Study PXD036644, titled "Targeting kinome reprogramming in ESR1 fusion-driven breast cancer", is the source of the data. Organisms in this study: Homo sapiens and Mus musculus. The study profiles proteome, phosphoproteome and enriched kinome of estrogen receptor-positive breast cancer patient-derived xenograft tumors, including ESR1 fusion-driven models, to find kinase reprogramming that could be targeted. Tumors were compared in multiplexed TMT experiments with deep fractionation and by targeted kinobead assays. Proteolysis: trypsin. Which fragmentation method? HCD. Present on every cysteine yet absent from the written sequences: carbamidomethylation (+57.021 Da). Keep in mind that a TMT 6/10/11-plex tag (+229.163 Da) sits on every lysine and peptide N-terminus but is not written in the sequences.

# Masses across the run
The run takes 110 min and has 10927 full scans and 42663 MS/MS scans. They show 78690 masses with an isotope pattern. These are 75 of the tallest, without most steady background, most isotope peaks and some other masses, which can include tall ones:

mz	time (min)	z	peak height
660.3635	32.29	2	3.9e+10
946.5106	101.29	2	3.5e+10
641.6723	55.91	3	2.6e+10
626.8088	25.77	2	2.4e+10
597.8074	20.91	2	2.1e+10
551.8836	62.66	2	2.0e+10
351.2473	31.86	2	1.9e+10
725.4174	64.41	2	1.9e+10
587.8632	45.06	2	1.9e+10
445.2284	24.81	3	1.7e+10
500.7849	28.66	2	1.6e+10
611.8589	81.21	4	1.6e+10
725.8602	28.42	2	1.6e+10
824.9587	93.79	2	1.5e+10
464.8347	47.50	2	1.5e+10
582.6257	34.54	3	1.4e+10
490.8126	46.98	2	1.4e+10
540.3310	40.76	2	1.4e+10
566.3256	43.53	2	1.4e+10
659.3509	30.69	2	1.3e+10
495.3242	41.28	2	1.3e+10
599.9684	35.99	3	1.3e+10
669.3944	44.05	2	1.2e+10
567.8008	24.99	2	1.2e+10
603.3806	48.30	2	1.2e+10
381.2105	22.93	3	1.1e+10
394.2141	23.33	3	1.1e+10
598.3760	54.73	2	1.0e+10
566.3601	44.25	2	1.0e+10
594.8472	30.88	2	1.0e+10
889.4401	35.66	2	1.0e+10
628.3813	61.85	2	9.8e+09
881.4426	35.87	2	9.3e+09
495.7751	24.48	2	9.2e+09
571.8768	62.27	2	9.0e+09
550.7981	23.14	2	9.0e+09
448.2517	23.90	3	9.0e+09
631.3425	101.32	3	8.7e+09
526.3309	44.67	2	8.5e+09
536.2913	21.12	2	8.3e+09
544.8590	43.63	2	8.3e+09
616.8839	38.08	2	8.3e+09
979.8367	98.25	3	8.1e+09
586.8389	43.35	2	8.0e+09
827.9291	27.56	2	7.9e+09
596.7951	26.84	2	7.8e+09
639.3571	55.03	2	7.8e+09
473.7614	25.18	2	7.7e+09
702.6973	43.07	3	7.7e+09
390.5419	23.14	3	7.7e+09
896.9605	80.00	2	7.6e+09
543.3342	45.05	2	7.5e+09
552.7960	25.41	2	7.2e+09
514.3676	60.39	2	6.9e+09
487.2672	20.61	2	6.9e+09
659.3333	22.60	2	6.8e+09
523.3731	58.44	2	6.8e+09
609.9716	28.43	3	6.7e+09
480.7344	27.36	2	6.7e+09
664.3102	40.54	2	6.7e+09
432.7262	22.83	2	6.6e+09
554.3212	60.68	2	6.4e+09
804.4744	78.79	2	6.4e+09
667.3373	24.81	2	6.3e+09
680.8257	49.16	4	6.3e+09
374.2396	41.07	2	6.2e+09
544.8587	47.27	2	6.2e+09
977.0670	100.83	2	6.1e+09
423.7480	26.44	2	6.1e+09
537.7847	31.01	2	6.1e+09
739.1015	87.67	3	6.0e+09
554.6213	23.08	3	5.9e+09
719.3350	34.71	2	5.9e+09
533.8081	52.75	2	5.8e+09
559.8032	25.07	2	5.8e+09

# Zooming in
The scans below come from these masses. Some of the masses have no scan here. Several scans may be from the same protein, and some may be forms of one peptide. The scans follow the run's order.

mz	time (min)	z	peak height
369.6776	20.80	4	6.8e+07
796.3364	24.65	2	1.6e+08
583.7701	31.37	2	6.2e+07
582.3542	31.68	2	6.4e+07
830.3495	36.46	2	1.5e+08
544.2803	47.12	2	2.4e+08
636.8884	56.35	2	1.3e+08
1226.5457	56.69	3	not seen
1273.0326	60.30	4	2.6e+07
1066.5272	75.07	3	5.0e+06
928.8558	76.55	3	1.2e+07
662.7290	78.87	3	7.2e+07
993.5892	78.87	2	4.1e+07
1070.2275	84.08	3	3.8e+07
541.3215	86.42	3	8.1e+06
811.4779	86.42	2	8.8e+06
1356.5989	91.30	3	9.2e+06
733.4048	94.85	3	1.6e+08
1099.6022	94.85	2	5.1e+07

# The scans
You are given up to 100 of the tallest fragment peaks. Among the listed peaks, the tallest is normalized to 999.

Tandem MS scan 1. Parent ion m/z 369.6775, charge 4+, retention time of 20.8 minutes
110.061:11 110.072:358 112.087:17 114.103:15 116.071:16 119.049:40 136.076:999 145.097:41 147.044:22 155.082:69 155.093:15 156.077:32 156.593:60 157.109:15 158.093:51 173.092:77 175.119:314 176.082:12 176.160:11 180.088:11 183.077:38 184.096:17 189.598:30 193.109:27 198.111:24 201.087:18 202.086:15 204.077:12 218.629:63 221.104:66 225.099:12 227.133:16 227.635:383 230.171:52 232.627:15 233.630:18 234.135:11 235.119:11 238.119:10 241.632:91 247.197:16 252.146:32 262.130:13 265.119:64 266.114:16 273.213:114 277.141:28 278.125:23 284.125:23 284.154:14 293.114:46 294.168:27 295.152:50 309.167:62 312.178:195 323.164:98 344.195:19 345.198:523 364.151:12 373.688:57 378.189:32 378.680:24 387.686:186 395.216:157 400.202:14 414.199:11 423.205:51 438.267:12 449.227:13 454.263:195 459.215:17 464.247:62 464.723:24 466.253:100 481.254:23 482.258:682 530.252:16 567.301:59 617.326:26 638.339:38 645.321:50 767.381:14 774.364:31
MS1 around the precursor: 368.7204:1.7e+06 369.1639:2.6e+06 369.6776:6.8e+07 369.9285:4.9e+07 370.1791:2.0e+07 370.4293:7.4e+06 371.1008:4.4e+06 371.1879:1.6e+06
Candidate: DHYEATAM[Oxidation]HR, 0.99
Annotation: 110.072 [H immonium]; 112.087 [R-17 immonium]; 136.076 [Y immonium]; 145.097 [internal AT-28]; 155.082 [internal AT-18]; 156.593 [y2^2]; 157.109 [y1-18]; 158.093 [y1-17]; 173.092 [internal AT]; 175.119 [y1]; 183.077 [internal EA-18]; 201.087 [internal EA]; 230.171 [cleaved tag]; 232.627 [b2-18^2]; 241.632 [b2^2]; 265.119 [internal YE-28]; 293.114 [internal YE]; 294.168 [y2-18]; 295.152 [y2-17]; 312.178 [y2]; 323.164 [b3^2]; 345.198 [b1]; 364.151 [internal YEA]; 378.680 [b4-18^2]; 387.686 [b4^2]; 395.216 [y3-64]; 414.199 [b5-18^2]; 423.205 [b5^2]; 454.263 [a2]; 459.215 [y3]; 464.247 [b2-18]; 464.723 [b6-18^2]; 466.253 [y4-64]; 482.258 [b2]; 530.252 [y4]; 567.301 [y5-64]; 617.326 [a3]; 638.339 [y6-64]; 645.321 [b3]; 767.381 [y7-64]; 774.364 [b4]

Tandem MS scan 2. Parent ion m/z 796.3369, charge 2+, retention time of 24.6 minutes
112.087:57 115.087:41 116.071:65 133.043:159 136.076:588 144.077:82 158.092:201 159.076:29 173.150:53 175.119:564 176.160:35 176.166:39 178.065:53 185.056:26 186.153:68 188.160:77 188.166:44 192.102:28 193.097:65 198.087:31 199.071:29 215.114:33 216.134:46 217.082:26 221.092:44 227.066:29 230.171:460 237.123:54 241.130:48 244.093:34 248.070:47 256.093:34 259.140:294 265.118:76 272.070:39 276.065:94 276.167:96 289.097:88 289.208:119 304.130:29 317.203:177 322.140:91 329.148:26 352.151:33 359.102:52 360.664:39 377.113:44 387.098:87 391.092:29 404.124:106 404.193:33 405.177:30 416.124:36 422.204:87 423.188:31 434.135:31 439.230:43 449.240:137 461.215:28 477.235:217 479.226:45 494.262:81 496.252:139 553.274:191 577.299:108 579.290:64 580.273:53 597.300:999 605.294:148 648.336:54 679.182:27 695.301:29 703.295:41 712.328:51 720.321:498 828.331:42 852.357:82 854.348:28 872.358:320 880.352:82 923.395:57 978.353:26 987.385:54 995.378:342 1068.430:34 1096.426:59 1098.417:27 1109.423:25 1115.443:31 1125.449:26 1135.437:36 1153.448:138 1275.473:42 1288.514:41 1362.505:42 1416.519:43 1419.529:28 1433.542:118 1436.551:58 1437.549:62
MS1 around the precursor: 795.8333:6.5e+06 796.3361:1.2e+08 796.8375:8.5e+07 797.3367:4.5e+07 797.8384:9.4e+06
Candidate: SCQDCDTGYTR, 0.99
Annotation: 112.087 [R-17 immonium]; 133.043 [C(cam) immonium]; 136.076 [Y immonium]; 158.092 [y1-17]; 159.076 [internal TG]; 175.119 [y1]; 193.097 [internal GY-28]; 199.071 [internal DT-18]; 217.082 [internal DT]; 221.092 [internal GY]; 230.171 [cleaved tag]; 237.123 [internal YT-28]; 244.093 [internal QD]; 248.070 [internal DC-28]; 259.140 [y2-17]; 265.118 [internal YT]; 276.065 [internal DC]; 276.167 [y2]; 289.097 [internal CQ]; 289.208 [a1]; 304.130 [internal TGY-18]; 317.203 [b1]; 322.140 [internal TGY]; 359.102 [internal CDT-18]; 377.113 [internal CDT]; 391.092 [internal DCD]; 404.124 [internal CQD]; 422.204 [y3-17]; 423.188 [internal TGYT]; 434.135 [internal CDTG]; 439.230 [y3]; 449.240 [a2]; 477.235 [b2]; 479.226 [y4-17]; 496.252 [y4]; 577.299 [a3]; 579.290 [y5-18]; 580.273 [y5-17]; 597.300 [y5]; 605.294 [b3]; 695.301 [y6-17]; 703.295 [b4-17]; 712.328 [y6]; 720.321 [b4]; 852.357 [a5]; 854.348 [y7-18]; 872.358 [y7]; 880.352 [b5]; 978.353 [b6-17]; 987.385 [y8]; 995.378 [b6]; 1068.430 [a7]; 1096.426 [b7]; 1098.417 [y9-17]; 1115.443 [y9]; 1125.449 [a8]; 1135.437 [b8-18]; 1153.448 [b8]; 1275.473 [y10]

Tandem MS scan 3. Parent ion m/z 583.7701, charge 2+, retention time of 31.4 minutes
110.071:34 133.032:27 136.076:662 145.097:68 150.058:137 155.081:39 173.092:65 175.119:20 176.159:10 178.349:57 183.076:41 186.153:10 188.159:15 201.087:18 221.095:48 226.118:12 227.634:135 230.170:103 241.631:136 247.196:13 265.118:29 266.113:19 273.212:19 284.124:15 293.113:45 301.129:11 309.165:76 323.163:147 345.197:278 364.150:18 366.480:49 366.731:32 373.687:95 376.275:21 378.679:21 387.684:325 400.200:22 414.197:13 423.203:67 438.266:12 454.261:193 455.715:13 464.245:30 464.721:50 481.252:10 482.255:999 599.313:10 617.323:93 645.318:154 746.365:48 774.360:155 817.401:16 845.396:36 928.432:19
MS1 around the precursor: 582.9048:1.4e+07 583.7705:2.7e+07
Compared with scan 1, the neutral mass is about 309.16 Da lighter. Recurring here: that scan's b1, b2, b3, b4, b4^2 and b5^2. Moved by the same mass: that scan's y3 to 150.058 (y1 here), y4 to 221.095 (y2 here).
Candidate: DHYEATAM, 0.99
Annotation: 110.071 [H immonium]; 136.076 [Y immonium]; 145.097 [internal AT-28]; 150.058 [y1]; 155.081 [internal AT-18]; 173.092 [internal AT]; 183.076 [internal EA-18]; 201.087 [internal EA]; 221.095 [y2]; 230.170 [cleaved tag]; 265.118 [internal YE-28]; 293.113 [internal YE]; 301.129 [internal HY]; 345.197 [b1]; 364.150 [internal YEA]; 378.679 [b4-18^2]; 387.684 [b4^2]; 414.197 [b5-18^2]; 423.203 [b5^2]; 454.261 [a2]; 464.245 [b2-18]; 464.721 [b6-18^2]; 482.255 [b2]; 617.323 [a3]; 645.318 [b3]; 746.365 [a4]; 774.360 [b4]; 817.401 [a5]; 845.396 [b5]; 928.432 [b6-18]

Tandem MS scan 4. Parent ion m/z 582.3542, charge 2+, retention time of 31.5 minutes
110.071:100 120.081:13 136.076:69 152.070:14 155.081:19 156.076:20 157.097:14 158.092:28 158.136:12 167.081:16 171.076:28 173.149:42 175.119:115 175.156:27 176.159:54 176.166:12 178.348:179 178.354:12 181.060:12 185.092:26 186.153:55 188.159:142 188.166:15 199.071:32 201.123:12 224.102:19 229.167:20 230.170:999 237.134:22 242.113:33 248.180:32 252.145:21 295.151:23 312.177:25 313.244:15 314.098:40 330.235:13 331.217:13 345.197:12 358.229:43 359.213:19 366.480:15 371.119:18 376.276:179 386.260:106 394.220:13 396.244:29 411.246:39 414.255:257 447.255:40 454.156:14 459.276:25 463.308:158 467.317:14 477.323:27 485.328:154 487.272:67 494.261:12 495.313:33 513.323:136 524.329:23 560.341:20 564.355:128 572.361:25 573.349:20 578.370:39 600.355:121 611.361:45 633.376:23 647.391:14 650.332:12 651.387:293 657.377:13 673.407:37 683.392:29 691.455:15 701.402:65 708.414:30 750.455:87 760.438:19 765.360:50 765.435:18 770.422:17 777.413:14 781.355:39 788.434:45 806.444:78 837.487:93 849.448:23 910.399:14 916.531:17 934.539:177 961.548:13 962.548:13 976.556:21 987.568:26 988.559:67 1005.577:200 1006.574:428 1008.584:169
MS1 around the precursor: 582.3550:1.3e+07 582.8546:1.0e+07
Candidate: PSVSTSK, 0.99
Annotation: 230.170 [cleaved tag]; 376.276 [y1]; 386.260 [a2]; 396.244 [b2-18]; 414.255 [b2]; 463.308 [y2]; 485.328 [a3]; 495.313 [b3-18]; 513.323 [b3]; 564.355 [y3]; 572.361 [a4]; 573.349 [parent-18^2]; 600.355 [b4]; 633.376 [y4-18]; 651.387 [y4]; 673.407 [a5]; 683.392 [b5-18]; 701.402 [b5]; 750.455 [y5]; 760.438 [a6]; 770.422 [b6-18]; 788.434 [b6]; 837.487 [y6]

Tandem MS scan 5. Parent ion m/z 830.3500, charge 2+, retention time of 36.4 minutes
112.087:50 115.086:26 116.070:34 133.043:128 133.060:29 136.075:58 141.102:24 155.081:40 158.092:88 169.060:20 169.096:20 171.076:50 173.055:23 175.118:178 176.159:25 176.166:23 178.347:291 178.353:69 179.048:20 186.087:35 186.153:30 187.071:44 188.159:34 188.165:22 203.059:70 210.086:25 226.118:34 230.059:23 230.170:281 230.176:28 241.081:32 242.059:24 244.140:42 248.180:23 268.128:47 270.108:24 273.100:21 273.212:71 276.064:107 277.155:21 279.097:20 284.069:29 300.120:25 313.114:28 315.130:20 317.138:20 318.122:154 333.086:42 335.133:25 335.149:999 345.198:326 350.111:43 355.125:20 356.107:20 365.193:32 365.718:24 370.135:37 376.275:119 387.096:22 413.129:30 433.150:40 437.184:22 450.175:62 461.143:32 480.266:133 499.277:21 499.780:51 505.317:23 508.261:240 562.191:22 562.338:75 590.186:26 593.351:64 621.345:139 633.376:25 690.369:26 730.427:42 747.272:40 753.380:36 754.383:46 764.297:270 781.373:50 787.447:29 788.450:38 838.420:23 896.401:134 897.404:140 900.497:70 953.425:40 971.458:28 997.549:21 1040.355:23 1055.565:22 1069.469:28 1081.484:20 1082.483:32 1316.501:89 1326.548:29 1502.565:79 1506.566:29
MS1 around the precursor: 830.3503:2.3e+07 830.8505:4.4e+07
Candidate: DYLCDGQEDCR, 0.99
Annotation: 112.087 [R-17 immonium]; 133.043 [C(cam) immonium]; 136.075 [Y immonium]; 158.092 [y1-17]; 173.055 [internal DG]; 175.118 [y1]; 186.087 [internal GQ]; 230.170 [cleaved tag]; 276.064 [internal CD]; 277.155 [internal YL]; 315.130 [internal GQE]; 317.138 [y2-18]; 318.122 [y2-17]; 333.086 [internal CDG]; 335.149 [y2]; 345.198 [b1]; 433.150 [y3-17]; 437.184 [internal YLC]; 450.175 [y3]; 461.143 [internal CDGQ]; 480.266 [a2]; 508.261 [b2]; 562.191 [y4-17]; 593.351 [a3]; 621.345 [b3]; 747.272 [y6-17]; 753.380 [a4]; 764.297 [y6]; 781.373 [b4]; 896.401 [b5]; 897.404 [b5 isotope]; 953.425 [b6]; 1081.484 [b7]

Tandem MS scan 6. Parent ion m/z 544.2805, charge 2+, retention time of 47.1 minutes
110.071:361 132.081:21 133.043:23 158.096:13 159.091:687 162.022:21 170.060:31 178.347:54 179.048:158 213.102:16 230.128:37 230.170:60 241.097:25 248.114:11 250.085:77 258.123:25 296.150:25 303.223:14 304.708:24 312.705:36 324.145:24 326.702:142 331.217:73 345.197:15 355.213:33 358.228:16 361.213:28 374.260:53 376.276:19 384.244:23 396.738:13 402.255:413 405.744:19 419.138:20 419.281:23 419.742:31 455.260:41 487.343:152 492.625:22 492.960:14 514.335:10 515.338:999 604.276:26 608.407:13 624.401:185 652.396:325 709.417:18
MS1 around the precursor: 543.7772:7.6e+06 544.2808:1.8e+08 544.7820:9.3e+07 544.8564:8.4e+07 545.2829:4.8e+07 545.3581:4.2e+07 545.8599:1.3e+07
Candidate: TALHWAC, 0.90; alternatively TAIHWAC, 0.05
Annotation for the leading candidate: 110.071 [H immonium]; 133.043 [C(cam) immonium]; 159.091 [W immonium]; 179.048 [y1]; 230.128 [internal WA-28]; 230.170 [cleaved tag]; 250.085 [y2]; 258.123 [internal WA]; 296.150 [internal HW-28]; 303.223 [a1]; 324.145 [internal HW]; 326.702 [b4^2]; 331.217 [b1]; 374.260 [a2]; 384.244 [b2-18]; 402.255 [b2]; 419.742 [b5^2]; 455.260 [b6^2]; 487.343 [a3]; 515.338 [b3]; 624.401 [a4]; 652.396 [b4]

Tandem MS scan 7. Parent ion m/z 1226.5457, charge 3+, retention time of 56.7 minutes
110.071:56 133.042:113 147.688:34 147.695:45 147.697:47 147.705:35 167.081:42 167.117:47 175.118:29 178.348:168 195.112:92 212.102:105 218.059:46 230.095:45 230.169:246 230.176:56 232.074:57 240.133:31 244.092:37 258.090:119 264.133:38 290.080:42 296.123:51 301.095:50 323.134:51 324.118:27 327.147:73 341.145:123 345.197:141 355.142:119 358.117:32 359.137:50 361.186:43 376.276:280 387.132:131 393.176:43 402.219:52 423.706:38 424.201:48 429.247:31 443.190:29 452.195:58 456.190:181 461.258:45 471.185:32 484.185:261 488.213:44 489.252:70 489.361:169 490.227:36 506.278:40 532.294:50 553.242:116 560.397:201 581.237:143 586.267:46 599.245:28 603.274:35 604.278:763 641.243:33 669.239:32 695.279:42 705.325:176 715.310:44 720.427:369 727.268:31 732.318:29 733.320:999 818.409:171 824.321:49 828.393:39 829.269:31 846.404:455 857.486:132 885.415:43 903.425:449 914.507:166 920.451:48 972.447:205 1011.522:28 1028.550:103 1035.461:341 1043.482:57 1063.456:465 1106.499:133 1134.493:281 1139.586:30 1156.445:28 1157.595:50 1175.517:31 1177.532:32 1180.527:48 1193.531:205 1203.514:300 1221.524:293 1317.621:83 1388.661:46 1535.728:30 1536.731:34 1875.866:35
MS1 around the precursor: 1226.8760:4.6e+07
Candidate: DGSDELGCASPPPCEPNEFACENGHCALK isolated at M+1, 0.98
Annotation: 110.071 [H immonium]; 133.042 [C(cam) immonium]; 167.117 [internal PP-28]; 195.112 [internal PP]; 212.102 [internal PN]; 218.059 [internal GC]; 230.095 [internal PC-28]; 230.169 [cleaved tag]; 232.074 [internal CA]; 244.092 [internal NE]; 258.090 [internal PC]; 290.080 [internal CE]; 323.134 [internal EPN-18]; 341.145 [internal EPN]; 345.197 [b1]; 355.142 [internal PPC]; 376.276 [y1]; 387.132 [internal PCE]; 402.219 [b2]; 429.247 [y5^2]; 452.195 [internal PPPC]; 461.258 [a3]; 484.185 [internal PPCE]; 488.213 [internal PNEF]; 489.252 [b3]; 489.361 [y2]; 560.397 [y3]; 581.237 [internal PPPCE]; 586.267 [b4-18]; 604.278 [b4]; 695.279 [internal PPCEPN]; 705.325 [a5]; 715.310 [b5-18]; 720.427 [y4]; 727.268 [internal PCEPNE]; 733.320 [b5]; 818.409 [a6]; 828.393 [b6-18]; 846.404 [b6]; 857.486 [y5]; 885.415 [b7-18]; 903.425 [b7]; 914.507 [y6]; 1011.522 [y7-17]; 1028.550 [y7]; 1035.461 [a8]; 1063.456 [b8]; 1106.499 [a9]; 1134.493 [b9]; 1139.586 [y8-18]; 1157.595 [y8]; 1193.531 [a10]; 1203.514 [b10-18]; 1221.524 [b10]; 1317.621 [y9]; 1388.661 [y10]; 1535.728 [y11]; 1536.731 [y11 isotope]; 1875.866 [y14]

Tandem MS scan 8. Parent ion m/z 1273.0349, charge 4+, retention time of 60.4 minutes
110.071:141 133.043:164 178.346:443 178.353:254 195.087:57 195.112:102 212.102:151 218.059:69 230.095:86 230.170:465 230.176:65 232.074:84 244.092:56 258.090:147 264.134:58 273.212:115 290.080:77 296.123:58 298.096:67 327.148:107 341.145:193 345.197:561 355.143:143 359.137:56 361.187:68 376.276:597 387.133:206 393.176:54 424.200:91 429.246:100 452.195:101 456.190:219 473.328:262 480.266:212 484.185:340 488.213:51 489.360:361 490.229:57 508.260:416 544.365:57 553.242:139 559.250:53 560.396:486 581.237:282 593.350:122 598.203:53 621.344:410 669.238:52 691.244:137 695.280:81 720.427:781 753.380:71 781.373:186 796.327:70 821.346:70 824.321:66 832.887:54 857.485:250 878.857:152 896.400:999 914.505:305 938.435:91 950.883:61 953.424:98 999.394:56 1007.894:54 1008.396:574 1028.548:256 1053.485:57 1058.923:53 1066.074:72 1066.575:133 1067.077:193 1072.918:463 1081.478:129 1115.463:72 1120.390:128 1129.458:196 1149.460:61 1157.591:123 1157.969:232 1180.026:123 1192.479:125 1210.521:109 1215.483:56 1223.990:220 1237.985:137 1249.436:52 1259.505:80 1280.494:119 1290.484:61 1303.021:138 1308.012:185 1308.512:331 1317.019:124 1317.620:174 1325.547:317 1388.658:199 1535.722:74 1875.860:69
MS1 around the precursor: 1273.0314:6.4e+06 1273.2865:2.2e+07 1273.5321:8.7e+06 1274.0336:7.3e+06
Candidate: DYLCDGQEDCRDGSDELGCASPPPCEPNEFACENGHCALK isolated at M+1, 0.99
Annotation: 110.071 [H immonium]; 133.043 [C(cam) immonium]; 195.087 [internal GH]; 195.112 [internal PP]; 212.102 [internal PN]; 218.059 [internal GC]; 230.095 [internal PC-28]; 230.170 [cleaved tag]; 232.074 [internal CA]; 244.092 [internal NE]; 258.090 [internal PC]; 290.080 [internal CE]; 298.096 [internal HC]; 341.145 [internal EPN]; 345.197 [b1]; 355.143 [internal PPC]; 376.276 [y1]; 387.133 [internal PCE]; 429.246 [y5^2]; 452.195 [internal PPPC]; 480.266 [a2]; 484.185 [internal PPCE]; 488.213 [internal PNEF]; 489.360 [y2]; 508.260 [b2]; 559.250 [internal PNEFA]; 560.396 [y3]; 581.237 [internal PPPCE]; 593.350 [a3]; 621.344 [b3]; 695.280 [internal PPCEPN]; 720.427 [y4]; 753.380 [a4]; 781.373 [b4]; 821.346 [b11^2]; 832.887 [y12^2]; 857.485 [y5]; 878.857 [b12^2]; 896.400 [b5]; 914.505 [y6]; 938.435 [y14^2]; 950.883 [b14^2]; 953.424 [b6]; 999.394 [b15-18^2]; 1008.396 [b15^2]; 1028.548 [y7]; 1053.485 [a7]; 1072.918 [b16^2]; 1081.478 [b7]; 1129.458 [b17^2]; 1149.460 [b18-17^2]; 1157.591 [y8]; 1157.969 [b18^2]; 1180.026 [y18^2]; 1210.521 [b8]; 1237.985 [b19^2]; 1308.012 [b21-18^2]; 1308.512 [b9-17]; 1317.019 [b21^2]; 1317.620 [y9]; 1325.547 [b9]; 1388.658 [y10]; 1535.722 [y11]; 1875.860 [y14]

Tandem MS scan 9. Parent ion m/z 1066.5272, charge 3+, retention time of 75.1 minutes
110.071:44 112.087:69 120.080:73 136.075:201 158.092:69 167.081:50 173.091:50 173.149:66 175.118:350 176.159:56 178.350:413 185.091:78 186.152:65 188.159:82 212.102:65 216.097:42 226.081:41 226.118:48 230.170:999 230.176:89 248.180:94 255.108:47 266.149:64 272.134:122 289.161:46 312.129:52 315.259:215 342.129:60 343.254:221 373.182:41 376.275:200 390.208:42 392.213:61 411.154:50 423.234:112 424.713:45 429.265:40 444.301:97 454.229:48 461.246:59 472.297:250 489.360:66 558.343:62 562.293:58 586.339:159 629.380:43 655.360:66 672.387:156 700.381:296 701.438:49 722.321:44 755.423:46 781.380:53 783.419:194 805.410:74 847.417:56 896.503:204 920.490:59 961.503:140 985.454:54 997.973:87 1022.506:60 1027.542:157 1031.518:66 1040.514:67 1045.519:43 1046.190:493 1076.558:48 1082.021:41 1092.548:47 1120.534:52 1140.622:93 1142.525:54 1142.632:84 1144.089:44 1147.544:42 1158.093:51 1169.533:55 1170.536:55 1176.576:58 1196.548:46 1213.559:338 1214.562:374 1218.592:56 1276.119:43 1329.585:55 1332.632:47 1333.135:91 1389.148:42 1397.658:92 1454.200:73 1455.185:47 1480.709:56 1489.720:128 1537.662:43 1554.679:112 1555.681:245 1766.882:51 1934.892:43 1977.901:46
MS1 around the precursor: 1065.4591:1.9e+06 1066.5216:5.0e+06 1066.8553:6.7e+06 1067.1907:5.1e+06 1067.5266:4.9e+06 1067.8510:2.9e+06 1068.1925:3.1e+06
Candidate: LENNM[Oxidation]LMLPSVRPEDAGTYVCTATNR, 0.95
Annotation: 112.087 [R-17 immonium]; 136.075 [Y immonium]; 158.092 [y1-17]; 175.118 [y1]; 230.170 [cleaved tag]; 272.134 [y2-17]; 289.161 [y2]; 315.259 [a1]; 342.129 [internal PED]; 343.254 [b1]; 373.182 [y3-17]; 390.208 [y3]; 444.301 [a2]; 461.246 [y4]; 472.297 [b2]; 558.343 [a3]; 562.293 [y5]; 586.339 [b3]; 672.387 [a4]; 700.381 [b4]; 722.321 [y6]; 783.419 [b5-64]; 847.417 [b5]; 896.503 [b6-64]; 1027.542 [b7-64]; 1140.622 [b8-64]; 1142.525 [y10]; 1213.559 [y11]; 1214.562 [y11 isotope]; 1537.662 [y14-17]; 1554.679 [y14]

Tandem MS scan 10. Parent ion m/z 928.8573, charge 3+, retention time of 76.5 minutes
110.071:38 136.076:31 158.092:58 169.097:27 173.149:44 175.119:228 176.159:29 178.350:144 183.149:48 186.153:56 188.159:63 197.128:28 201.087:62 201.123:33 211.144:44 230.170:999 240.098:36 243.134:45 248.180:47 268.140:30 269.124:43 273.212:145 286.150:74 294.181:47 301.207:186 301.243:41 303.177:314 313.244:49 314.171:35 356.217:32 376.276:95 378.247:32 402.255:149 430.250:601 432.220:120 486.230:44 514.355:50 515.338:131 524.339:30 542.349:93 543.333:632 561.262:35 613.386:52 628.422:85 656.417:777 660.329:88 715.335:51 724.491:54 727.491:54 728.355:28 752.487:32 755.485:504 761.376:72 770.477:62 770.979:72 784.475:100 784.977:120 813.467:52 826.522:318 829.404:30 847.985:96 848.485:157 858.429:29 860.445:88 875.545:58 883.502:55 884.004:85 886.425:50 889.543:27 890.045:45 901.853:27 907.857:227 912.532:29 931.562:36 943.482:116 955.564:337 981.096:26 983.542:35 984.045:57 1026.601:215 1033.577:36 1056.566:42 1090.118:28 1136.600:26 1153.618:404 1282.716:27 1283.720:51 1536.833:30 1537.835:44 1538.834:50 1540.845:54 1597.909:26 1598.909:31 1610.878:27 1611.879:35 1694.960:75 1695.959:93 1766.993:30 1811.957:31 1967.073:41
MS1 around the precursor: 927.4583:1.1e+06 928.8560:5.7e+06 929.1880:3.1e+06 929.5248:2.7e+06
Candidate: AELLVAEAPSKPIM[Oxidation]VTVEEQR, 0.99
Annotation: 158.092 [y1-17]; 169.097 [internal AP]; 175.119 [y1]; 183.149 [internal PI-28]; 201.087 [internal AE]; 201.123 [internal VT]; 211.144 [internal PI]; 230.170 [cleaved tag]; 243.134 [internal EL]; 273.212 [a1]; 286.150 [y2-17]; 301.207 [b1]; 303.177 [y2]; 356.217 [internal ELL]; 402.255 [a2]; 430.250 [b2]; 432.220 [y3]; 515.338 [a3]; 524.339 [internal PSK-18]; 542.349 [internal PSK]; 543.333 [b3]; 561.262 [y4]; 613.386 [internal APSK]; 628.422 [a4]; 656.417 [b4]; 660.329 [y5]; 727.491 [a5]; 752.487 [internal PSKPI]; 755.485 [b5]; 761.376 [y6]; 784.475 [b11^2]; 784.977 [b11^2 isotope]; 826.522 [b6]; 860.445 [y7]; 889.543 [b13^2]; 890.045 [b13^2 isotope]; 943.482 [y8-64]; 955.564 [b7]; 1026.601 [b8]; 1056.566 [y17-17^2]; 1153.618 [y10-64]; 1597.909 [y12-64]; 1598.909 [y12-64 isotope]; 1694.960 [y13-64]; 1695.959 [y13-64 isotope]

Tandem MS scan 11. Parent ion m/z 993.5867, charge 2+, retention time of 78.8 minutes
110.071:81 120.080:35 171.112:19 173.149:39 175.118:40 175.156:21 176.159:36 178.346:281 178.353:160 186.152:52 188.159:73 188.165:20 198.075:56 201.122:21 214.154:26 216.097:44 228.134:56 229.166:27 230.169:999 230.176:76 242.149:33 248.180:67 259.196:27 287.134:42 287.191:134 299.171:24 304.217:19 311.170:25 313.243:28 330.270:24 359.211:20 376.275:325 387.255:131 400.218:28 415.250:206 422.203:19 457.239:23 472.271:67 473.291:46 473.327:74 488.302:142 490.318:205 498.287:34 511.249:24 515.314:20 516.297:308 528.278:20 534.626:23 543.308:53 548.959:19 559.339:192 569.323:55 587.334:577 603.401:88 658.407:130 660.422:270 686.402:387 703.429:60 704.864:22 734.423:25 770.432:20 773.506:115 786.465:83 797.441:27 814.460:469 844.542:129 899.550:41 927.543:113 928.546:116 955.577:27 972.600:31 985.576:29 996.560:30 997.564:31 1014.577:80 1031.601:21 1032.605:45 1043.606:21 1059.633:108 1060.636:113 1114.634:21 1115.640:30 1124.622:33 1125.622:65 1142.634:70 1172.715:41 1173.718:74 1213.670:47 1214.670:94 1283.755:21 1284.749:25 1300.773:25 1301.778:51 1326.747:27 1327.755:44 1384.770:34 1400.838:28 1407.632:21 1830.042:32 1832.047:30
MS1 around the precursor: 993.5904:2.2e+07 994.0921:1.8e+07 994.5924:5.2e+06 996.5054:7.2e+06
Candidate: GQTAVQISQALGLNK, 0.99
Annotation: 171.112 [internal AV]; 201.122 [internal IS]; 214.154 [internal QI-28]; 216.097 [internal SQ]; 228.134 [internal VQ]; 230.169 [cleaved tag]; 242.149 [internal QI]; 259.196 [a1]; 287.134 [internal SQA]; 287.191 [b1]; 299.171 [internal AVQ]; 376.275 [y1]; 387.255 [a2]; 400.218 [internal QTAV]; 415.250 [b2]; 457.239 [internal QISQ]; 473.291 [y2-17]; 488.302 [a3]; 490.318 [y2]; 498.287 [b3-18]; 516.297 [b3]; 559.339 [a4]; 569.323 [b4-18]; 587.334 [b4]; 603.401 [y3]; 658.407 [a5]; 660.422 [y4]; 686.402 [b5]; 773.506 [y5]; 786.465 [y13^2]; 797.441 [b6-17]; 814.460 [b6]; 844.542 [y6]; 899.550 [a7]; 927.543 [b7]; 928.546 [b7 isotope]; 955.577 [y7-17]; 972.600 [y7]; 996.560 [b8-18]; 997.564 [b8-18 isotope]; 1014.577 [b8]; 1059.633 [y8]; 1060.636 [y8 isotope]; 1114.634 [a9]; 1124.622 [b9-18]; 1142.634 [b9]; 1172.715 [y9]; 1213.670 [b10]; 1283.755 [y10-17]; 1284.749 [y10-17 isotope]; 1300.773 [y10]; 1326.747 [b11]

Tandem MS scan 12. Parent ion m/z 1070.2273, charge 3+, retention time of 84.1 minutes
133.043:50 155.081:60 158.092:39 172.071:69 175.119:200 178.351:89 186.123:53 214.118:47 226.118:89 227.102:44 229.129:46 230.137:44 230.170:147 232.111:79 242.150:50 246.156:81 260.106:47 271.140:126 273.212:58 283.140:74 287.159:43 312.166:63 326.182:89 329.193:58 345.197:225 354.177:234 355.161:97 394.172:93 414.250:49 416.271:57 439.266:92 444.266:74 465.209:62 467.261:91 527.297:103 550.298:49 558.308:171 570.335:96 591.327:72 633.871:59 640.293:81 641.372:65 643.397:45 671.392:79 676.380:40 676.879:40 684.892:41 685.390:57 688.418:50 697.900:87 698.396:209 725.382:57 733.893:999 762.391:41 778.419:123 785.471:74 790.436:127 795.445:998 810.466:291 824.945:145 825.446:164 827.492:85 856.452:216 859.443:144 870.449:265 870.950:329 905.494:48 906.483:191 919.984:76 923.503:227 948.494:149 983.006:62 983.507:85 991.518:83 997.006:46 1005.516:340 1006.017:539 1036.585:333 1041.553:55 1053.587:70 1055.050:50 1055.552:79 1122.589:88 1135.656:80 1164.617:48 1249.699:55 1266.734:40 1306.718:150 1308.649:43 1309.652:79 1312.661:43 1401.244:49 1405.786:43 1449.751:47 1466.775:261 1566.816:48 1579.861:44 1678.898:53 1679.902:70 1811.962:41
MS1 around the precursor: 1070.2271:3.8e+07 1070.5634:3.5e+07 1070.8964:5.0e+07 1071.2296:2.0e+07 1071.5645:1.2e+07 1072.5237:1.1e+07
Candidate: DVNLRPEQLGDICVGNVLQPGAGAIM[Oxidation]AR, 0.99
Annotation: 133.043 [C(cam) immonium]; 155.081 [internal PG]; 158.092 [y1-17]; 172.071 [internal GN]; 175.119 [y1]; 186.123 [internal VN-28]; 214.118 [internal VN]; 226.118 [internal QP]; 227.102 [internal PE]; 229.129 [y2-17]; 230.170 [cleaved tag]; 232.111 [internal CV-28]; 242.150 [internal QL]; 246.156 [y2]; 260.106 [internal CV]; 271.140 [internal VGN]; 283.140 [internal QPG]; 329.193 [y3-64]; 345.197 [b1]; 354.177 [internal QPGA]; 355.161 [internal PEQ]; 414.250 [b5^2]; 416.271 [a2]; 444.266 [b2]; 467.261 [internal PGAGAI]; 527.297 [b7^2]; 558.308 [b3]; 570.335 [y6-64]; 591.327 [b8^2]; 640.293 [internal PEQLGD]; 641.372 [y7-64]; 643.397 [a4]; 671.392 [b4]; 676.380 [b10^2]; 676.879 [b10^2 isotope]; 698.396 [y8-64]; 725.382 [b11-17^2]; 733.893 [b11^2]; 762.391 [y8]; 790.436 [b12^2]; 795.445 [y9-64]; 810.466 [b5-17]; 827.492 [b5]; 859.443 [y9]; 870.449 [b13^2]; 870.950 [b13^2 isotope]; 919.984 [b14^2]; 923.503 [y10-64]; 948.494 [b15^2]; 997.006 [b16-17^2]; 1005.516 [b16^2]; 1006.017 [y20-17^2]; 1036.585 [y11-64]; 1053.587 [b7]; 1055.050 [b17^2]; 1055.552 [b17^2 isotope]; 1135.656 [y12-64]; 1164.617 [b8-17]; 1249.699 [y13-64]; 1306.718 [y14-64]; 1405.786 [y15-64]; 1449.751 [b11-17]; 1466.775 [b11]; 1579.861 [b12]; 1678.898 [y17-64]; 1679.902 [y17-64 isotope]

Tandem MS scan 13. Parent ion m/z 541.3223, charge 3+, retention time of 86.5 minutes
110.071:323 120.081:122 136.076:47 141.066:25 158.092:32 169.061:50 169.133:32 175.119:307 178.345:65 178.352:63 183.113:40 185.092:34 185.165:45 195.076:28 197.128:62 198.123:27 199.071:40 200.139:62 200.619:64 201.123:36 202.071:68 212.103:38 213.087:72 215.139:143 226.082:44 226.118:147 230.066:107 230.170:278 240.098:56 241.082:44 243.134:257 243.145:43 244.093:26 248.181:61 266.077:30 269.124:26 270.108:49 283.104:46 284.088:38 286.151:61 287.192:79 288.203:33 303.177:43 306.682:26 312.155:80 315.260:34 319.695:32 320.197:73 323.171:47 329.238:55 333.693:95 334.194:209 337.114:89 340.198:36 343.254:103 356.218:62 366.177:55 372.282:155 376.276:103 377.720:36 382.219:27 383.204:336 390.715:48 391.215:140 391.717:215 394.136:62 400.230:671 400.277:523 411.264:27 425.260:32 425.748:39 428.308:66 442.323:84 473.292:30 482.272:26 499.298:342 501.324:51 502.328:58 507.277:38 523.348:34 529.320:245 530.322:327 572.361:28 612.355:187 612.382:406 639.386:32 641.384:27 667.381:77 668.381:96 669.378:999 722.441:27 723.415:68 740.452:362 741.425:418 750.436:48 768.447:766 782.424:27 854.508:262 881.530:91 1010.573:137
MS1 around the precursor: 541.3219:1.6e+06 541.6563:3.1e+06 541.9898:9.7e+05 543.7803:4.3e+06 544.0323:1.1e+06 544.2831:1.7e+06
Candidate: GIPDGVLELVPQR, 0.99
Annotation: 158.092 [y1-17]; 169.133 [internal VP-28]; 175.119 [y1]; 185.092 [internal PD-28]; 197.128 [internal VP]; 198.123 [internal PQ-28]; 200.619 [y3^2]; 213.087 [internal PD]; 215.139 [internal LE-28]; 226.118 [internal PQ]; 230.170 [cleaved tag]; 243.134 [internal LE]; 270.108 [internal PDG]; 286.151 [y2-17]; 287.192 [b1]; 303.177 [y2]; 356.218 [internal LEL]; 372.282 [a2]; 382.219 [y3-18]; 383.204 [y3-17]; 400.230 [y3]; 400.277 [b2]; 482.272 [y4-17]; 499.298 [y4]; 612.355 [b4]; 612.382 [y5]; 641.384 [a5]; 668.381 [y12^2]; 669.378 [b5]; 723.415 [y6-18]; 740.452 [a6]; 741.425 [y6]; 750.436 [b6-18]; 768.447 [b6]; 854.508 [y7]; 881.530 [b7]; 1010.573 [b8]

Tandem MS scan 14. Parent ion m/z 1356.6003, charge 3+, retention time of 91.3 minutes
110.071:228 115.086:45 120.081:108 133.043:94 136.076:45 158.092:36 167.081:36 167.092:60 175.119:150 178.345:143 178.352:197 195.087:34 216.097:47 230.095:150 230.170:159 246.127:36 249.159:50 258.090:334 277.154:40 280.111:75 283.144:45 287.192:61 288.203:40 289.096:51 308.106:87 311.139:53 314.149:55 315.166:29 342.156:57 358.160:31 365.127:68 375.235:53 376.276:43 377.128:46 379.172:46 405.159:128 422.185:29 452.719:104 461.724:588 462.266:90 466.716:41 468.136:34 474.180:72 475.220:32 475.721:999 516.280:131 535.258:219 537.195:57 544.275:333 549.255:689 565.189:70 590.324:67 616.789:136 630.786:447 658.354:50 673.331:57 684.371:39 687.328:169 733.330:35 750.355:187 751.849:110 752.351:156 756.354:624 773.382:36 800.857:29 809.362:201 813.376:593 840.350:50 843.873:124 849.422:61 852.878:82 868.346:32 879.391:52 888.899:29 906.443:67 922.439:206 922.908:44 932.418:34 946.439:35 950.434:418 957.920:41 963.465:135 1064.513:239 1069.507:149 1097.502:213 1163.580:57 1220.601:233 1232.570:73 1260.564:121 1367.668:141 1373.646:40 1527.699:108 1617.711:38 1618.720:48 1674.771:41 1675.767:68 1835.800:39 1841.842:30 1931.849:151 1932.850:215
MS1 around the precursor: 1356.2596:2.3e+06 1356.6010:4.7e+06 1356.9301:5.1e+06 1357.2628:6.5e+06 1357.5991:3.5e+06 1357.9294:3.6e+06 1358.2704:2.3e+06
Candidate: GPCPDGHFYLEDSASCLPCFCFGVTNVCQSSLR isolated at M+1, 0.99
Annotation: 110.071 [H immonium]; 120.081 [F immonium]; 133.043 [C(cam) immonium]; 136.076 [Y immonium]; 158.092 [y1-17]; 167.092 [internal GH-28]; 175.119 [y1]; 195.087 [internal GH]; 216.097 [internal TN]; 230.095 [internal PC-28]; 230.170 [cleaved tag]; 249.159 [internal YL-28]; 258.090 [internal PC]; 277.154 [internal YL]; 280.111 [internal CF-28]; 283.144 [internal FY-28]; 287.192 [b1]; 288.203 [y2]; 289.096 [internal CQ]; 308.106 [internal CF]; 311.139 [internal FY]; 315.166 [internal VTN]; 342.156 [internal GHF]; 358.160 [internal LED]; 365.127 [internal CFG]; 375.235 [y3]; 405.159 [internal PCF]; 462.266 [y4]; 466.716 [b7-18^2]; 468.136 [internal CFC]; 475.721 [b7^2]; 516.280 [a3]; 544.275 [b3]; 549.255 [b8^2]; 565.189 [internal PCFC]; 590.324 [y5]; 630.786 [b9^2]; 687.328 [b10^2]; 733.330 [y6-17]; 750.355 [y6]; 751.849 [b11^2]; 752.351 [b11^2 isotope]; 756.354 [b5]; 809.362 [b12^2]; 813.376 [b6]; 843.873 [b13-18^2]; 849.422 [y7]; 852.878 [b13^2]; 879.391 [b14-18^2]; 922.439 [a7]; 922.908 [b15-18^2]; 932.418 [b7-18]; 946.439 [y8-17]; 950.434 [b7]; 957.920 [y16-17^2]; 963.465 [y8]; 1064.513 [y9]; 1069.507 [a8]; 1097.502 [b8]; 1163.580 [y10]; 1220.601 [y11]; 1232.570 [a9]; 1260.564 [b9]; 1367.668 [y12]; 1373.646 [b10]; 1527.699 [y13]; 1617.711 [b12]; 1618.720 [b12 isotope]; 1674.771 [y14]; 1675.767 [y14 isotope]; 1931.849 [y16]; 1932.850 [y16 isotope]

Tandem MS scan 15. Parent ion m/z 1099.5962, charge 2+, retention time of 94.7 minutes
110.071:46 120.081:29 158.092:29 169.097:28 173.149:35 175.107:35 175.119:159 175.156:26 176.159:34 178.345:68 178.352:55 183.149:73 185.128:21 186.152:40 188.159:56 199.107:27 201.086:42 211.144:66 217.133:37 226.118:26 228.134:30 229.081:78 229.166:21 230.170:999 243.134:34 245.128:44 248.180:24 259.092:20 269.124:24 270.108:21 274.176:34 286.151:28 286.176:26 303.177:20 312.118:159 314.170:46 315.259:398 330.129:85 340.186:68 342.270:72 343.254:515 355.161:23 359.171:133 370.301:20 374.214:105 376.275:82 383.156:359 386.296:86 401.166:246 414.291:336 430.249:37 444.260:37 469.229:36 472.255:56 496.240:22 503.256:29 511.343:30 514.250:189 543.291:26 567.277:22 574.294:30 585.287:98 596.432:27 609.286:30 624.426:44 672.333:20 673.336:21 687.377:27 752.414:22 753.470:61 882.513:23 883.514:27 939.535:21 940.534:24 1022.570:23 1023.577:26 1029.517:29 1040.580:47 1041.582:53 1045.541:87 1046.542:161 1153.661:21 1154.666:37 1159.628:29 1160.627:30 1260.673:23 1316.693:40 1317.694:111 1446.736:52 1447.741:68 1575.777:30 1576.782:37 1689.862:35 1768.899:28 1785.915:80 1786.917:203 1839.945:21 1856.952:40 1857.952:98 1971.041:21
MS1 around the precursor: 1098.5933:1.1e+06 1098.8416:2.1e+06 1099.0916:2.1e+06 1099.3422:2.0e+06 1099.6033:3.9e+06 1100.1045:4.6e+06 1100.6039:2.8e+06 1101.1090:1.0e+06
Candidate: IAPLEEGTLPFNLAEAQR, 0.90
Annotation: 120.081 [F immonium]; 158.092 [y1-17]; 175.119 [y1]; 230.170 [cleaved tag]; 286.151 [y2-17]; 303.177 [y2]; 314.170 [internal LAE]; 315.259 [a1]; 340.186 [internal PLE]; 343.254 [b1]; 359.171 [internal PFN]; 374.214 [y3]; 386.296 [a2]; 414.291 [b2]; 469.229 [internal PLEE]; 472.255 [internal LPFN]; 503.256 [y4]; 511.343 [b3]; 543.291 [internal PFNLA]; 574.294 [y5]; 596.432 [a4]; 624.426 [b4]; 672.333 [internal PFNLAE]; 687.377 [y6]; 753.470 [b5]; 882.513 [b6]; 939.535 [b7]; 940.534 [b7 isotope]; 1022.570 [b8-18]; 1023.577 [b8-18 isotope]; 1040.580 [b8]; 1041.582 [b8 isotope]; 1045.541 [y9]; 1153.661 [b9]; 1316.693 [y12]

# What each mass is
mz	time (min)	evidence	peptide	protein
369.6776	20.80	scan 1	DHYEATAM[Oxidation]HR	PSMD10
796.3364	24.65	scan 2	SCQDCDTGYTR	Hspg2
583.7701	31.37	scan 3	DHYEATAM	PSMD10
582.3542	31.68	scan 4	PSVSTSK	SLC25A13
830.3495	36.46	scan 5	DYLCDGQEDCR	Hspg2
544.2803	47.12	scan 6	TALHWAC	PSMD10 (or a close relative)
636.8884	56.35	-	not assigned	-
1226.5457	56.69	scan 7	DGSDELGCASPPPCEPNEFACENGHCALK isolated at M+1	Hspg2
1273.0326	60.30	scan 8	DYLCDGQEDCRDGSDELGCASPPPCEPNEFACENGHCALK isolated at M+1	Hspg2
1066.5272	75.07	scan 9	LENNM[Oxidation]LMLPSVRPEDAGTYVCTATNR	Hspg2
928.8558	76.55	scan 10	AELLVAEAPSKPIM[Oxidation]VTVEEQR	Hspg2
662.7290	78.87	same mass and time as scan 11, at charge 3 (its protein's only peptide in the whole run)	GQTAVQISQALGLNK	Serpinb9 (rests on one peptide)
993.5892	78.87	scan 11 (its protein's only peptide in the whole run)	GQTAVQISQALGLNK	Serpinb9 (rests on one peptide)
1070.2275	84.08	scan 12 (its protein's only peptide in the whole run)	DVNLRPEQLGDICVGNVLQPGAGAIM[Oxidation]AR	ACAA1 (rests on one peptide)
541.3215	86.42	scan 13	GIPDGVLELVPQR	Hspg2
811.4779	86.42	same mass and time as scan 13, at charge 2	GIPDGVLELVPQR	Hspg2
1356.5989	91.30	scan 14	GPCPDGHFYLEDSASCLPCFCFGVTNVCQSSLR isolated at M+1	Hspg2
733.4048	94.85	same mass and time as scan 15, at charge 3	IAPLEEGTLPFNLAEAQR	SLC25A13
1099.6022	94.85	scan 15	IAPLEEGTLPFNLAEAQR	SLC25A13

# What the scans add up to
- Scans 1, 3 and 6: 3 peptides of 26S proteasome non-ATPase regulatory subunit 10 (PSMD10, O75832). These scans cover residues 42-48 and 136-145 of its 226 residues. 1 of the peptides could also come from a close relative.
- Scans 2, 5, 7, 8, 9, 10, 13 and 14: 8 peptides of Basement membrane-specific heparan sulfate proteoglycan core protein (Hspg2, Q05793, Mus musculus). These scans cover residues 301-340, 490-535, 1136-1146, 1758-1778 and 2942-2967 of its 3707 residues.
- Scans 4 and 15: 2 peptides of Electrogenic aspartate/glutamate antiporter SLC25A13, mitochondrial (SLC25A13, Q9UJS0). These scans cover residues 293-310 and 663-669 of its 675 residues.